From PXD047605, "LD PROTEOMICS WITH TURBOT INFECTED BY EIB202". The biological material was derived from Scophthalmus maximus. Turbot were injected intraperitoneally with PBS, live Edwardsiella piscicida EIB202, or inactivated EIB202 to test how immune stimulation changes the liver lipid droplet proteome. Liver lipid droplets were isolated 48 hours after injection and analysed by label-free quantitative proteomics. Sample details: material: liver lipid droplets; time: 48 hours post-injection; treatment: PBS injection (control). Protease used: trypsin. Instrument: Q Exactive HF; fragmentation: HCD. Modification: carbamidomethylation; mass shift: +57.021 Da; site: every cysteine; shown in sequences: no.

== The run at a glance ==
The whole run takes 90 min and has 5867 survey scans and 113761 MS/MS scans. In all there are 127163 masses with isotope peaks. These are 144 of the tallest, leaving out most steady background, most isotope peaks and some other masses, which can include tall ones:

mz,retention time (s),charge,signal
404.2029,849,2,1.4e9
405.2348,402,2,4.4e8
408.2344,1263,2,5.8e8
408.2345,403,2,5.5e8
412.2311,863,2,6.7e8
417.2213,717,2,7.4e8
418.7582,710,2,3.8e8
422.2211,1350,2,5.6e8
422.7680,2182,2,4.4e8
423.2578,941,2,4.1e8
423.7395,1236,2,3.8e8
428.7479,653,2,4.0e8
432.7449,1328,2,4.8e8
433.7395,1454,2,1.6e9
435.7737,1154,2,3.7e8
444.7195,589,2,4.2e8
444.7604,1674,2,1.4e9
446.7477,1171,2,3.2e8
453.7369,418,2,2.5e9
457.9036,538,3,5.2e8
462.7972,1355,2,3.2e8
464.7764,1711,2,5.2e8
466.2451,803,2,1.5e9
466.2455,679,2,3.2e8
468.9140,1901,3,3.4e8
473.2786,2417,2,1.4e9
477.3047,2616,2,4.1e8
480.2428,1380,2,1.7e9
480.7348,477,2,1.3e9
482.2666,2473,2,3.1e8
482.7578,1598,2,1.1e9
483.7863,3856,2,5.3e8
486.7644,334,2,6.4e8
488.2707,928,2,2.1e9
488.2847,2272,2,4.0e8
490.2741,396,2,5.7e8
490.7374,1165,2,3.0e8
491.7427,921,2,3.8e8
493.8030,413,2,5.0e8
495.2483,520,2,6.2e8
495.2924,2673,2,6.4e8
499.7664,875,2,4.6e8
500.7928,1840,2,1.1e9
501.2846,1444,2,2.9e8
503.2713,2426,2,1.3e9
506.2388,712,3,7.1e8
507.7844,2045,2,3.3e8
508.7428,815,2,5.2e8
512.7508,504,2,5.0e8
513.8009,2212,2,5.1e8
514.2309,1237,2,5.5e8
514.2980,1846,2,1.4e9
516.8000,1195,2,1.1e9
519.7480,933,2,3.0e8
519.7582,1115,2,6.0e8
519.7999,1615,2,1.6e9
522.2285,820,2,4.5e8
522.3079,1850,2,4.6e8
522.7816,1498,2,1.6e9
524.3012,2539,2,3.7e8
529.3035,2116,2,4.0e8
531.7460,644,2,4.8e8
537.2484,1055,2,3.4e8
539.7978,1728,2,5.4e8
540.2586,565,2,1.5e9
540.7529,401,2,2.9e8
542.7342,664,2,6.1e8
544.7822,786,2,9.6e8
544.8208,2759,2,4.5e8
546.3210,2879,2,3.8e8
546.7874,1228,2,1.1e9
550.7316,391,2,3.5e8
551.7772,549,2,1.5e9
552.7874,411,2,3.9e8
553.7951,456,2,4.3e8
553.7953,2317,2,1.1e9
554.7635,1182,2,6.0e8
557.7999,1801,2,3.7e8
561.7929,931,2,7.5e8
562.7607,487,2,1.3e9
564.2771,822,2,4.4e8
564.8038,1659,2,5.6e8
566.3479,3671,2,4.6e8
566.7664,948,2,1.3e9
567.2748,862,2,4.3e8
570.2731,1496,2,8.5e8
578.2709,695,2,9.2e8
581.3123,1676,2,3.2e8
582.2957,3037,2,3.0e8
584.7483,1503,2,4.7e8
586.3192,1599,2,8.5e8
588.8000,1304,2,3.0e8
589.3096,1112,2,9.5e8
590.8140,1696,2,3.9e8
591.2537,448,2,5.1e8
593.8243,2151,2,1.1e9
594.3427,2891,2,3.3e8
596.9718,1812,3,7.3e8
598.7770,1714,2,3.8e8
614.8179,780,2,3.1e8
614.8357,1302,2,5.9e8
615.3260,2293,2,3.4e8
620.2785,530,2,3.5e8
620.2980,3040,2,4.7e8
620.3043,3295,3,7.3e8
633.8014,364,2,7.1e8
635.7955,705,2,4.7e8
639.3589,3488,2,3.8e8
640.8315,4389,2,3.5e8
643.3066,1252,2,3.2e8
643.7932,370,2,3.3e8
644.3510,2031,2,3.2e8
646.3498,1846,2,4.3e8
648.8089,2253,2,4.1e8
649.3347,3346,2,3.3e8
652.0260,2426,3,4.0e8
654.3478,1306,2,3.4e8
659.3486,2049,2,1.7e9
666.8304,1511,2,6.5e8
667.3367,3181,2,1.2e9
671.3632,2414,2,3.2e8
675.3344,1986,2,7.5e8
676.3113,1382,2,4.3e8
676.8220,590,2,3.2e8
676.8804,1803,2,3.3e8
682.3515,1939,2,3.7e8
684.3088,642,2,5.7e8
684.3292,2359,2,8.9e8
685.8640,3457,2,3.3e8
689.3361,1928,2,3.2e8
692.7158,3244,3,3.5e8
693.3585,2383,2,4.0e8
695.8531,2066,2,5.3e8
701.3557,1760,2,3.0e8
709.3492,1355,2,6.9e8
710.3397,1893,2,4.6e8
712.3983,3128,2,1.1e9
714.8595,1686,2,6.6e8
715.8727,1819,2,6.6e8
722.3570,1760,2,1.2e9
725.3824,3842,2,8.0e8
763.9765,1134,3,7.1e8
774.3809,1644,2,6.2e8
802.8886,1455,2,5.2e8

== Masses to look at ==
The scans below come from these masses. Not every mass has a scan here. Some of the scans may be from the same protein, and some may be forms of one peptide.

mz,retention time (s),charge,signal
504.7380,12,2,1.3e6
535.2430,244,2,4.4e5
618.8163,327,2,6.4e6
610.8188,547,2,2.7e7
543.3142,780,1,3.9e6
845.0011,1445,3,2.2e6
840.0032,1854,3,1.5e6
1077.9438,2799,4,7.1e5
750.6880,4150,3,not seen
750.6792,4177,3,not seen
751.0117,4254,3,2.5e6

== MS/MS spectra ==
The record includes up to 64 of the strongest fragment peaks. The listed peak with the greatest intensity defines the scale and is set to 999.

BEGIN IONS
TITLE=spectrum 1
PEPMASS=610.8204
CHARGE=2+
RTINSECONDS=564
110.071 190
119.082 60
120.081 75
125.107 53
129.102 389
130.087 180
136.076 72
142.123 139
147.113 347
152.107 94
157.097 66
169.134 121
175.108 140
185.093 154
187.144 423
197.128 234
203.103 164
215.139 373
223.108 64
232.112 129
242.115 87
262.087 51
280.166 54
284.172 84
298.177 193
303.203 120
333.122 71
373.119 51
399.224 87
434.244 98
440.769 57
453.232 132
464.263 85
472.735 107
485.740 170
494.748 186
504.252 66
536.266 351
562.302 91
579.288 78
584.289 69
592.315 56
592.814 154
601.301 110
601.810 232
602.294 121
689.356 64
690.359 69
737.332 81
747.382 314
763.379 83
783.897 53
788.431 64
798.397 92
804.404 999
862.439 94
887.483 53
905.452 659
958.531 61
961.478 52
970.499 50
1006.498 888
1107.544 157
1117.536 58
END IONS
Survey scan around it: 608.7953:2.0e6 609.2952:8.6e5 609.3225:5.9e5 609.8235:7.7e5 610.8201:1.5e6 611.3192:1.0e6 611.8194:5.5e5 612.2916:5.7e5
Fragment annotation: 129.102 = y1-H2O; 130.087 = y1-NH3; 147.113 = y1; 157.097 = int GV; 175.108 = int TT-CO; 185.093 = int TT-H2O; 187.144 = a2; 197.128 = b2-H2O; 203.103 = int TT; 215.139 = b2; 298.177 = b3-H2O; 303.203 = y3; 399.224 = b4-H2O; 434.244 = y4; 453.232 = y9²⁺; 494.748 = y10-H2O²⁺; 562.302 = y5; 601.810 = precursor-H2O²⁺; 690.359 = y6; 747.382 = y7; 804.404 = y8; 905.452 = y9; 1006.498 = y10; 1107.544 = y11
Interpretation: LTTTGGQQMGVK, 99%

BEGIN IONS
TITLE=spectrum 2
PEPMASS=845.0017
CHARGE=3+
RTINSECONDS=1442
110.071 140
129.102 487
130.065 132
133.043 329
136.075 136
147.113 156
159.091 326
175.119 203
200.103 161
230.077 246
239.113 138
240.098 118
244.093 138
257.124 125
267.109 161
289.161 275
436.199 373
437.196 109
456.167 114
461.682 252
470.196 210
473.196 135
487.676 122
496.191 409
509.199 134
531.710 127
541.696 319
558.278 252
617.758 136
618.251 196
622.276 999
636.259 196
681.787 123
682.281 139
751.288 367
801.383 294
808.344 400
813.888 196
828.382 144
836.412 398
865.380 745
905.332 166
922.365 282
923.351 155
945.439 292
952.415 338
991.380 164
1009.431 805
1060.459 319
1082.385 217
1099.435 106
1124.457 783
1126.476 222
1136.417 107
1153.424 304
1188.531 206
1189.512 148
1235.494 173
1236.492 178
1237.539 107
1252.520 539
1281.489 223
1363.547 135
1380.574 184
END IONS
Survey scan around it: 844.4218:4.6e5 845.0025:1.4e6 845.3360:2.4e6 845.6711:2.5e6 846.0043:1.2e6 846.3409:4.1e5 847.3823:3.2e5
Fragment annotation: 133.043 = immonium C(cam); 136.075 = immonium Y; 159.091 = immonium W; 175.119 = y1; 200.103 = int AQ; 230.077 = b2; 244.093 = int QD; 257.124 = int QQ; 289.161 = y2; 436.199 = y3; 456.167 = b4-NH3; 461.682 = b8²⁺; 473.196 = b4; 541.696 = b9²⁺; 558.278 = y4-CH4SO; 617.758 = y10-H2O²⁺; 618.251 = b5-H2O; 622.276 = y4; 636.259 = b5; 681.787 = y11-H2O²⁺; 682.281 = y11-NH3²⁺; 751.288 = b6; 801.383 = y6-CH4SO; 808.344 = y5; 865.380 = y6; 905.332 = b8-NH3; 922.365 = b8; 952.415 = y7; 1009.431 = y8; 1060.459 = y9-CH4SO; 1082.385 = b9; 1124.457 = y9; 1153.424 = b10; 1235.494 = y10-NH3; 1236.492 = y10-NH3 isotope; 1252.520 = y10; 1281.489 = b11; 1363.547 = y11-NH3; 1380.574 = y11
Interpretation: DNDKYDGNCAQQDGSGWWM[+15.9949]NR, 99%

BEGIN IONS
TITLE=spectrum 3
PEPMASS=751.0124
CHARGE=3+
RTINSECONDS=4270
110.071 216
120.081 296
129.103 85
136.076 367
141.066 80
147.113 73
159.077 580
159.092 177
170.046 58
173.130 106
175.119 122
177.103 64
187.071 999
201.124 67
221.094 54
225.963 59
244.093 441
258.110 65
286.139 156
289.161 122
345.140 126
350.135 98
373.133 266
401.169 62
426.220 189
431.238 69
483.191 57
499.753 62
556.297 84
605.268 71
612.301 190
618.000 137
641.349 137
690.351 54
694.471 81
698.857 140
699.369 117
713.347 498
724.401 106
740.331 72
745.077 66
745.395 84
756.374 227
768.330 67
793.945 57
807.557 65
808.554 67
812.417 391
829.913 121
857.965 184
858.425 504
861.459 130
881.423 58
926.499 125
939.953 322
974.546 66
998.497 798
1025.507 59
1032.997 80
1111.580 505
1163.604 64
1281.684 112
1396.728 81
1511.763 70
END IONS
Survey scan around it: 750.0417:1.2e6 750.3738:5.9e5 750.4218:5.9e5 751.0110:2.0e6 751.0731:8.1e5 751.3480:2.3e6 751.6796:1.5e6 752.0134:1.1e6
Fragment annotation: 110.071 = immonium H; 120.081 = immonium F; 136.076 = immonium Y; 159.077 = a2; 159.092 = immonium W; 173.130 = int VT-CO; 175.119 = y1; 187.071 = b2; 201.124 = int VT; 221.094 = int YG; 244.093 = b3; 258.110 = int AGE; 286.139 = int N[+0.9840]GI; 289.161 = y2; 345.140 = a4; 350.135 = int GEY; 373.133 = b4; 401.169 = int DN[+0.9840]GI; 426.220 = y3; 483.191 = int YGFD; 499.753 = y7²⁺; 556.297 = y8²⁺; 612.301 = y4; 641.349 = y10²⁺; 690.351 = y11-NH3²⁺; 698.857 = y11²⁺; 713.347 = y5; 756.374 = y12²⁺; 812.417 = y6; 829.913 = y13²⁺; 858.425 = y14²⁺; 939.953 = y15²⁺; 998.497 = y7; 1032.997 = y17²⁺; 1111.580 = y8; 1281.684 = y10; 1396.728 = y11; 1511.763 = y12
Interpretation: DAGEYGFDN[+0.9840]GIIWVTWHNR, 99%

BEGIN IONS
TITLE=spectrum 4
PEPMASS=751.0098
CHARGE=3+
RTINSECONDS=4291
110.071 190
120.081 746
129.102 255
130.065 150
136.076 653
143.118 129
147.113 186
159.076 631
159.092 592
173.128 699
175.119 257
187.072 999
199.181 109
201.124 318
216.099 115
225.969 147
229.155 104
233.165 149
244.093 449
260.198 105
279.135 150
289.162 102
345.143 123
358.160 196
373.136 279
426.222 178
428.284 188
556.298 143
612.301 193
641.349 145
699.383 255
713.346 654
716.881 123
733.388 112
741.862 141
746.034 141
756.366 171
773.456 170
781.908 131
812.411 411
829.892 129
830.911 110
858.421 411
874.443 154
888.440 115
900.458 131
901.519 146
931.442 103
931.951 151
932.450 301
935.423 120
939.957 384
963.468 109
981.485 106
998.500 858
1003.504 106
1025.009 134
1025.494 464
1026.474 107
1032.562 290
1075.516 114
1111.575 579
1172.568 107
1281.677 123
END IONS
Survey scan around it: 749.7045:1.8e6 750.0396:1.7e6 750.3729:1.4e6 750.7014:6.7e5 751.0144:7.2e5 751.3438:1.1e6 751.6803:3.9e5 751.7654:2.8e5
The same precursor as scan 3 and at about the same time. Recurring here: that scan's y7, y8, y8²⁺, y10, y10²⁺, y12²⁺, y14²⁺ and y15²⁺.
Fragment annotation: 110.071 = immonium H; 120.081 = immonium F; 136.076 = immonium Y; 159.076 = a2; 159.092 = immonium W; 173.128 = int VT-CO; 175.119 = y1; 187.072 = b2; 201.124 = int VT; 216.099 = a3; 244.093 = b3; 289.162 = y2; 345.143 = a4; 373.136 = b4; 426.222 = y3; 556.298 = y8²⁺; 612.301 = y4; 641.349 = y10²⁺; 713.346 = y5; 756.366 = y12²⁺; 812.411 = y6; 858.421 = y14²⁺; 931.442 = y15-NH3²⁺; 931.951 = y15-NH3²⁺ isotope; 932.450 = y15-NH3²⁺ 2nd isotope; 939.957 = y15²⁺; 981.485 = y7-NH3; 998.500 = y7; 1111.575 = y8; 1281.677 = y10
Interpretation: DAGEYGFDN[+0.9840]GIIWVTWHNR, 95%

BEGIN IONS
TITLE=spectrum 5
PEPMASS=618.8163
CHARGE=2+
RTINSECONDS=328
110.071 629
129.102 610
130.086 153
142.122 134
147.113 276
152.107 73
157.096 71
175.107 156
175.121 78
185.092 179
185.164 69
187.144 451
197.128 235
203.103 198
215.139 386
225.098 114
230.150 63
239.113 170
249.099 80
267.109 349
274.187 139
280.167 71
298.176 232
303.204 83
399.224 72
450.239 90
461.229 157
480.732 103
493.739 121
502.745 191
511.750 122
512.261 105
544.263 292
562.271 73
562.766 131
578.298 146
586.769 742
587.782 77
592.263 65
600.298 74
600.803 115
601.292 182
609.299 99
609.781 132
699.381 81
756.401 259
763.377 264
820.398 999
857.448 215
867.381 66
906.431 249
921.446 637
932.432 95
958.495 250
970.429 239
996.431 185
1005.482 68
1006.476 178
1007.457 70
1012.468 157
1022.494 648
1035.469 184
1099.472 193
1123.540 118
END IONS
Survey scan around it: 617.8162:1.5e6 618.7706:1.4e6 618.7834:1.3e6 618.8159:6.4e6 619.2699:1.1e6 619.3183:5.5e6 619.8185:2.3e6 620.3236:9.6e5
Relative to scan 1, the neutral mass is about 15.99 Da heavier. Shared peaks include that scan's b2, y1 and y3. Shifted by that mass: scan 1's y4 to 450.239, y5 to 578.298, y7 to 763.377, y8 to 820.398, y9 to 921.446.
Fragment annotation: 129.102 = y1-H2O; 130.086 = y1-NH3; 147.113 = y1; 157.096 = int GV; 175.107 = int TT-CO; 185.092 = int TT-H2O; 187.144 = a2; 197.128 = b2-H2O; 203.103 = int TT; 215.139 = b2; 298.176 = b3-H2O; 303.204 = y3; 399.224 = b4-H2O; 450.239 = y4; 461.229 = y9²⁺; 502.745 = y10-H2O²⁺; 511.750 = y10²⁺; 562.271 = y11²⁺; 578.298 = y5; 699.381 = y7-CH4SO; 756.401 = y8-CH4SO; 763.377 = y7; 820.398 = y8; 857.448 = y9-CH4SO; 921.446 = y9; 958.495 = y10-CH4SO; 1022.494 = y10; 1123.540 = y11
Interpretation: LTTTGGQQM[+15.9949]GVK, 99%

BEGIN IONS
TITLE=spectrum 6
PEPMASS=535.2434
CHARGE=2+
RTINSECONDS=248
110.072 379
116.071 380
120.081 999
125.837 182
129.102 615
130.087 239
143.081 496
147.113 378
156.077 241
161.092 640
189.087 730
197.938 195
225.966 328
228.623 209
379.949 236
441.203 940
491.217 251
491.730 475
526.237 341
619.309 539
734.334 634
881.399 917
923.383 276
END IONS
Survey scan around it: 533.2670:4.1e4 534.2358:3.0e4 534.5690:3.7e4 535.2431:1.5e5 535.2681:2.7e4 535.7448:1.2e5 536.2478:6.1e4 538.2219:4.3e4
Fragment annotation: 120.081 = immonium F; 129.102 = y1-H2O; 130.087 = y1-NH3; 147.113 = y1; 161.092 = a2; 189.087 = b2; 441.203 = y7²⁺; 491.217 = y4; 491.730 = y8²⁺; 526.237 = precursor-H2O²⁺; 619.309 = y5; 734.334 = y6; 881.399 = y7; 923.383 = b8
Interpretation: STFDKDNDK, 99%

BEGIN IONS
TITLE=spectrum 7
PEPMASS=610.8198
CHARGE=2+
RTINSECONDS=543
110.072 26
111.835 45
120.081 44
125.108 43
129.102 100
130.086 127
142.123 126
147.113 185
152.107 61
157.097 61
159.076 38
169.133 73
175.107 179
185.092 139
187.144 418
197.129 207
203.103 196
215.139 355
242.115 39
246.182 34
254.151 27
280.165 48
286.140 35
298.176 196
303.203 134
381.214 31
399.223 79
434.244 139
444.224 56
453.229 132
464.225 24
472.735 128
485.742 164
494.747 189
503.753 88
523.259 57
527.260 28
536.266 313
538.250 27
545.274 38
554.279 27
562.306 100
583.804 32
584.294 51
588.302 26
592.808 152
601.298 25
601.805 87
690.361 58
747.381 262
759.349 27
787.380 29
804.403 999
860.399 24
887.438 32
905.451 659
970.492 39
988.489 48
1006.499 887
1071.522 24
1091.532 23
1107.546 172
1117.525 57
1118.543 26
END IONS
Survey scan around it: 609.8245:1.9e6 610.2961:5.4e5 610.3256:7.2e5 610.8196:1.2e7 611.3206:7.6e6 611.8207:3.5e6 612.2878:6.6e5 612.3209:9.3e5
The same precursor as scan 1 and at about the same time. Shared peaks include scan 1's y5, y6, y7, y8, y9, y9²⁺, y10 and y11.
Fragment annotation: 129.102 = y1-H2O; 130.086 = y1-NH3; 147.113 = y1; 157.097 = int GV; 159.076 = int TG; 175.107 = int TT-CO; 185.092 = int TT-H2O; 187.144 = a2; 197.129 = b2-H2O; 203.103 = int TT; 215.139 = b2; 246.182 = y2; 298.176 = b3-H2O; 303.203 = y3; 399.223 = b4-H2O; 434.244 = y4; 444.224 = y9-H2O²⁺; 453.229 = y9²⁺; 494.747 = y10-H2O²⁺; 503.753 = y10²⁺; 545.274 = y5-NH3; 554.279 = y11²⁺; 562.306 = y5; 690.361 = y6; 747.381 = y7; 804.403 = y8; 887.438 = y9-H2O; 905.451 = y9; 988.489 = y10-H2O; 1006.499 = y10; 1107.546 = y11
Interpretation: LTTTGGQQMGVK, 99%

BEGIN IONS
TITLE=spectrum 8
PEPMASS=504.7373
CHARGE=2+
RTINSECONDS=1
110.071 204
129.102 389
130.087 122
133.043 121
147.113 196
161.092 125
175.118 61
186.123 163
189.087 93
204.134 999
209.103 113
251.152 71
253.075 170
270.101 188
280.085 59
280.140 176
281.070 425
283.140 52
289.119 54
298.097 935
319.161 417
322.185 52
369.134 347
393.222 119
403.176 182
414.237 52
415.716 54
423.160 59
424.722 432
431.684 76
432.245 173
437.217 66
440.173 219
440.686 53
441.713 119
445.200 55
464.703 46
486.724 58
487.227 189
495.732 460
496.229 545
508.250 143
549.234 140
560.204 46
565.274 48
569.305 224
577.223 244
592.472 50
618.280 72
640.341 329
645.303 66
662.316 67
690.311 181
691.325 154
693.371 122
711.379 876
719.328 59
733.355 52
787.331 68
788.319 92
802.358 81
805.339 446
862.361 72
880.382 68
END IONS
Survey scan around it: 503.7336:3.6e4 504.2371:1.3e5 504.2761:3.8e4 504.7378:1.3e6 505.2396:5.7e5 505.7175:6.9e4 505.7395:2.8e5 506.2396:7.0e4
Fragment annotation: 110.071 = immonium H; 129.102 = y1-H2O; 130.087 = y1-NH3; 133.043 = a1; 147.113 = y1; 186.123 = y2-H2O; 204.134 = y2; 209.103 = int HA; 251.152 = int HL; 270.101 = a2; 280.085 = b2-H2O; 280.140 = int HAA; 289.119 = b5²⁺; 298.097 = b2; 319.161 = y3; 322.185 = int AHL; 369.134 = b3; 393.222 = int AAHL; 403.176 = b7²⁺; 414.237 = y4-H2O; 424.722 = y8²⁺; 431.684 = b8²⁺; 432.245 = y4; 437.217 = int AHLN[+0.9840]; 440.173 = b4; 495.732 = precursor-H2O²⁺; 496.229 = precursor-NH3²⁺; 569.305 = y5; 640.341 = y6; 662.316 = a6; 690.311 = b6; 711.379 = y7; 787.331 = b7-H2O; 788.319 = b7-NH3; 805.339 = b7; 862.361 = b8
Interpretation: CHAAHLN[+0.9840]GK, 99%

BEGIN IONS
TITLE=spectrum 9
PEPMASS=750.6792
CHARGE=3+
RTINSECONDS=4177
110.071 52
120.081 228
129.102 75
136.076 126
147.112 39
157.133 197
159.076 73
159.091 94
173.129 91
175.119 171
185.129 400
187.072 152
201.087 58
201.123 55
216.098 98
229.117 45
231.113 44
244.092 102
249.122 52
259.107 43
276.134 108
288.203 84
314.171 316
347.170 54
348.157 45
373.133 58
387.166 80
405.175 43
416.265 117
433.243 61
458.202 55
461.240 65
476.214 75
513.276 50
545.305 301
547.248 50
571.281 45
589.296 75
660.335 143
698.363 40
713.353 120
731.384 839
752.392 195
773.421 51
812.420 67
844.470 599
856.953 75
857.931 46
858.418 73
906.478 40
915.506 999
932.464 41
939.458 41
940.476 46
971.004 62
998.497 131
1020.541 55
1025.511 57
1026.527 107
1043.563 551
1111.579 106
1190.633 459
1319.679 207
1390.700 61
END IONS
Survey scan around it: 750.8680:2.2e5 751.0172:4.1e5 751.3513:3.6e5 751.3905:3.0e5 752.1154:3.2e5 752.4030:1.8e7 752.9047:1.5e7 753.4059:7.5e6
Relative to scan 4, the neutral mass is about 0.99 Da lighter. The peaks in common include scan 4's b2, b3, b4, y1, y5, y6, y7 and y8. Shifted by that mass, divided by the ion's charge: scan 4's y14²⁺ to 857.931, y15²⁺ to 939.458.
Fragment annotation: 110.071 = immonium H; 120.081 = immonium F; 136.076 = immonium Y; 159.076 = a2; 159.091 = immonium W; 175.119 = y1; 187.072 = b2; 216.098 = a3; 244.092 = b3; 373.133 = b4; 698.363 = y11²⁺; 713.353 = y5; 812.420 = y6; 857.931 = y14²⁺; 939.458 = y15²⁺; 998.497 = y7; 1111.579 = y8
Interpretation: DAGEYGFDNGIIWVTWHNR, 90%

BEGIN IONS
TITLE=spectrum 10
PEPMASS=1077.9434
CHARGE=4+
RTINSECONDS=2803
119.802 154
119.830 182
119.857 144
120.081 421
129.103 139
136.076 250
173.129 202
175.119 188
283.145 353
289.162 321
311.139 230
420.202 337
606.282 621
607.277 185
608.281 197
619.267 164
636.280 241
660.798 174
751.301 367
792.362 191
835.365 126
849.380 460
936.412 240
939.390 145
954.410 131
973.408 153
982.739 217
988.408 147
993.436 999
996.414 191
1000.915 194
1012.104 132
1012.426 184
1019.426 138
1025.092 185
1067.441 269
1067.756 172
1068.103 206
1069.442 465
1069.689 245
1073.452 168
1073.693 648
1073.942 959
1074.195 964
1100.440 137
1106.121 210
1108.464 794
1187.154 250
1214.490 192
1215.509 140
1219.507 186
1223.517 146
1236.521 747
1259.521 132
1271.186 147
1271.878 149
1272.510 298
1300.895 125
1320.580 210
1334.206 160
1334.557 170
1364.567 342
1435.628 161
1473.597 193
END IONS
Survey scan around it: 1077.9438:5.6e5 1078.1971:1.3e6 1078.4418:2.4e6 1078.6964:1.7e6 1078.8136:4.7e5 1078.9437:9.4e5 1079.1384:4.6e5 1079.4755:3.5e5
Fragment annotation: 120.081 = immonium F; 136.076 = immonium Y; 175.119 = y1; 283.145 = a2; 289.162 = y2; 311.139 = b2; 420.202 = y3; 606.282 = y4; 608.281 = a5; 636.280 = b5; 751.301 = b6; 792.362 = y5; 849.380 = y6; 936.412 = y7; 954.410 = b16²⁺; 993.436 = y8; 1025.092 = b26³⁺; 1067.441 = b9; 1067.756 = b27³⁺; 1073.452 = precursor-H2O⁴⁺; 1073.693 = precursor-NH3⁴⁺; 1073.942 = precursor-NH3⁴⁺ isotope; 1074.195 = precursor-NH3⁴⁺ 2nd isotope; 1106.121 = b28³⁺; 1108.464 = y9; 1214.490 = b10; 1219.507 = y10-NH3; 1236.521 = y10; 1364.567 = y11; 1435.628 = y12
Interpretation: FYTSHN[+0.9840]GMQFSTFDKDNDKYDGNCAQQDGSGWWMNR, 95%

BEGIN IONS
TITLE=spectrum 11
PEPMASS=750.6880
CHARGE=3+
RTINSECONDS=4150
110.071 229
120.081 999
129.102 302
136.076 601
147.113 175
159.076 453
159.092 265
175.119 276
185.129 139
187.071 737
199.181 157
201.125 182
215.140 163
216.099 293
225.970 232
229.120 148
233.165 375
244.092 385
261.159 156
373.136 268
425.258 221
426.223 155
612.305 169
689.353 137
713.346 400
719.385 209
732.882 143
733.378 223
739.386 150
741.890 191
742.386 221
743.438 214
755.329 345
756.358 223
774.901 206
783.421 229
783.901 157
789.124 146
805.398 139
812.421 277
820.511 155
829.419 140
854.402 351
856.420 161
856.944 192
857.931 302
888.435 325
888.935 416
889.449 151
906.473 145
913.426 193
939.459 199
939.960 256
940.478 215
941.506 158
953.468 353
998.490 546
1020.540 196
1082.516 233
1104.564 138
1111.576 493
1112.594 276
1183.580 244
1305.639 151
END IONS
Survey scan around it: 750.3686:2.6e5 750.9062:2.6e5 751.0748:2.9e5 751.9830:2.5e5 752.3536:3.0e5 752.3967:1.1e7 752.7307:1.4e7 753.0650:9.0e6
The same precursor as scan 9 and at about the same time. The peaks in common include that scan's b4, y1, y5, y6, y7, y8, y14²⁺ and y15²⁺.
Fragment annotation: 110.071 = immonium H; 120.081 = immonium F; 136.076 = immonium Y; 159.076 = a2; 159.092 = immonium W; 175.119 = y1; 187.071 = b2; 201.125 = int VT; 216.099 = a3; 244.092 = b3; 373.136 = b4; 426.223 = y3; 612.305 = y4; 689.353 = y11-H2O²⁺; 713.346 = y5; 812.421 = y6; 829.419 = y13²⁺; 857.931 = y14²⁺; 939.459 = y15²⁺; 939.960 = y15²⁺ isotope; 998.490 = y7; 1111.576 = y8
Interpretation: DAGEYGFDNGIIWVTWHNR, 90%

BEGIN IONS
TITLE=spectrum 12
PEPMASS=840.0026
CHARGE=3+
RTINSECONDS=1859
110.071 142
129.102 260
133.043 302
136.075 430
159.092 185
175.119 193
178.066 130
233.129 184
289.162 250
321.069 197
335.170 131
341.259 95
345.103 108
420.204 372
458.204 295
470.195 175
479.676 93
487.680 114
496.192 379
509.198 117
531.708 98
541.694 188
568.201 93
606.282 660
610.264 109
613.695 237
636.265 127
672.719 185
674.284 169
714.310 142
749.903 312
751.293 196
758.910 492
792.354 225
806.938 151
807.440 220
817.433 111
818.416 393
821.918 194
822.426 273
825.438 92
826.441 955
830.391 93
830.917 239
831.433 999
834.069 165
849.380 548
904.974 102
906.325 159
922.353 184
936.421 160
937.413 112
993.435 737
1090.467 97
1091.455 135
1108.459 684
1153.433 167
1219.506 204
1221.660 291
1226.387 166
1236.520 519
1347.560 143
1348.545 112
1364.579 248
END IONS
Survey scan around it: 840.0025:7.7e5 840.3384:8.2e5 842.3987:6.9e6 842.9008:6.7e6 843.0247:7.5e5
Fragment annotation: 133.043 = immonium C(cam); 136.075 = immonium Y; 159.092 = immonium W; 175.119 = y1; 289.162 = y2; 345.103 = b3; 420.204 = y3; 541.694 = b9²⁺; 568.201 = b10-H2O²⁺; 606.282 = y4; 636.265 = b5; 674.284 = y11-NH3²⁺; 751.293 = b6; 792.354 = y5; 849.380 = y6; 922.353 = b8; 936.421 = y7; 993.435 = y8; 1090.467 = y9-H2O; 1108.459 = y9; 1153.433 = b10; 1219.506 = y10-NH3; 1236.520 = y10; 1347.560 = y11-NH3; 1364.579 = y11
Interpretation: DNDKYDGNCAQQDGSGWWMNR isolated at M+1, 99%

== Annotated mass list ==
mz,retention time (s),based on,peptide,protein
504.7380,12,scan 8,CHAAHLN[+0.9840]GK,Putative fibrinogen gamma chain (A0A2U9BMP2)
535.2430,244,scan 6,STFDKDNDK,Putative fibrinogen gamma chain (A0A2U9BMP2)
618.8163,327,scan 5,LTTTGGQQM[+15.9949]GVK,Putative fibrinogen gamma chain (A0A2U9BMP2)
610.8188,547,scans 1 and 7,LTTTGGQQMGVK,Putative fibrinogen gamma chain (A0A2U9BMP2)
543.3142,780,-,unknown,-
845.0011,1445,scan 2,DNDKYDGNCAQQDGSGWWM[+15.9949]NR,Putative fibrinogen gamma chain (A0A2U9BMP2)
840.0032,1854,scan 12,DNDKYDGNCAQQDGSGWWMNR isolated at M+1,Putative fibrinogen gamma chain (A0A2U9BMP2)
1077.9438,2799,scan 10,FYTSHN[+0.9840]GMQFSTFDKDNDKYDGNCAQQDGSGWWMNR,Putative fibrinogen gamma chain (A0A2U9BMP2)
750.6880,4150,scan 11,DAGEYGFDNGIIWVTWHNR,Putative fibrinogen gamma chain (A0A2U9BMP2)
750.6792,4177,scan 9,DAGEYGFDNGIIWVTWHNR,Putative fibrinogen gamma chain (A0A2U9BMP2)
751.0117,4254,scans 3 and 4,DAGEYGFDN[+0.9840]GIIWVTWHNR,Putative fibrinogen gamma chain (A0A2U9BMP2)

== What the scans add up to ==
- Scans 1, 2, 3, 4, 5, 6, 7, 8, 9, 10, 11 and 12: 6 peptides of Putative fibrinogen gamma chain (SMAX5B_011451, A0A2U9BMP2). These scans cover residues 323-367, 378-396 and 413-424 of its 431 residues.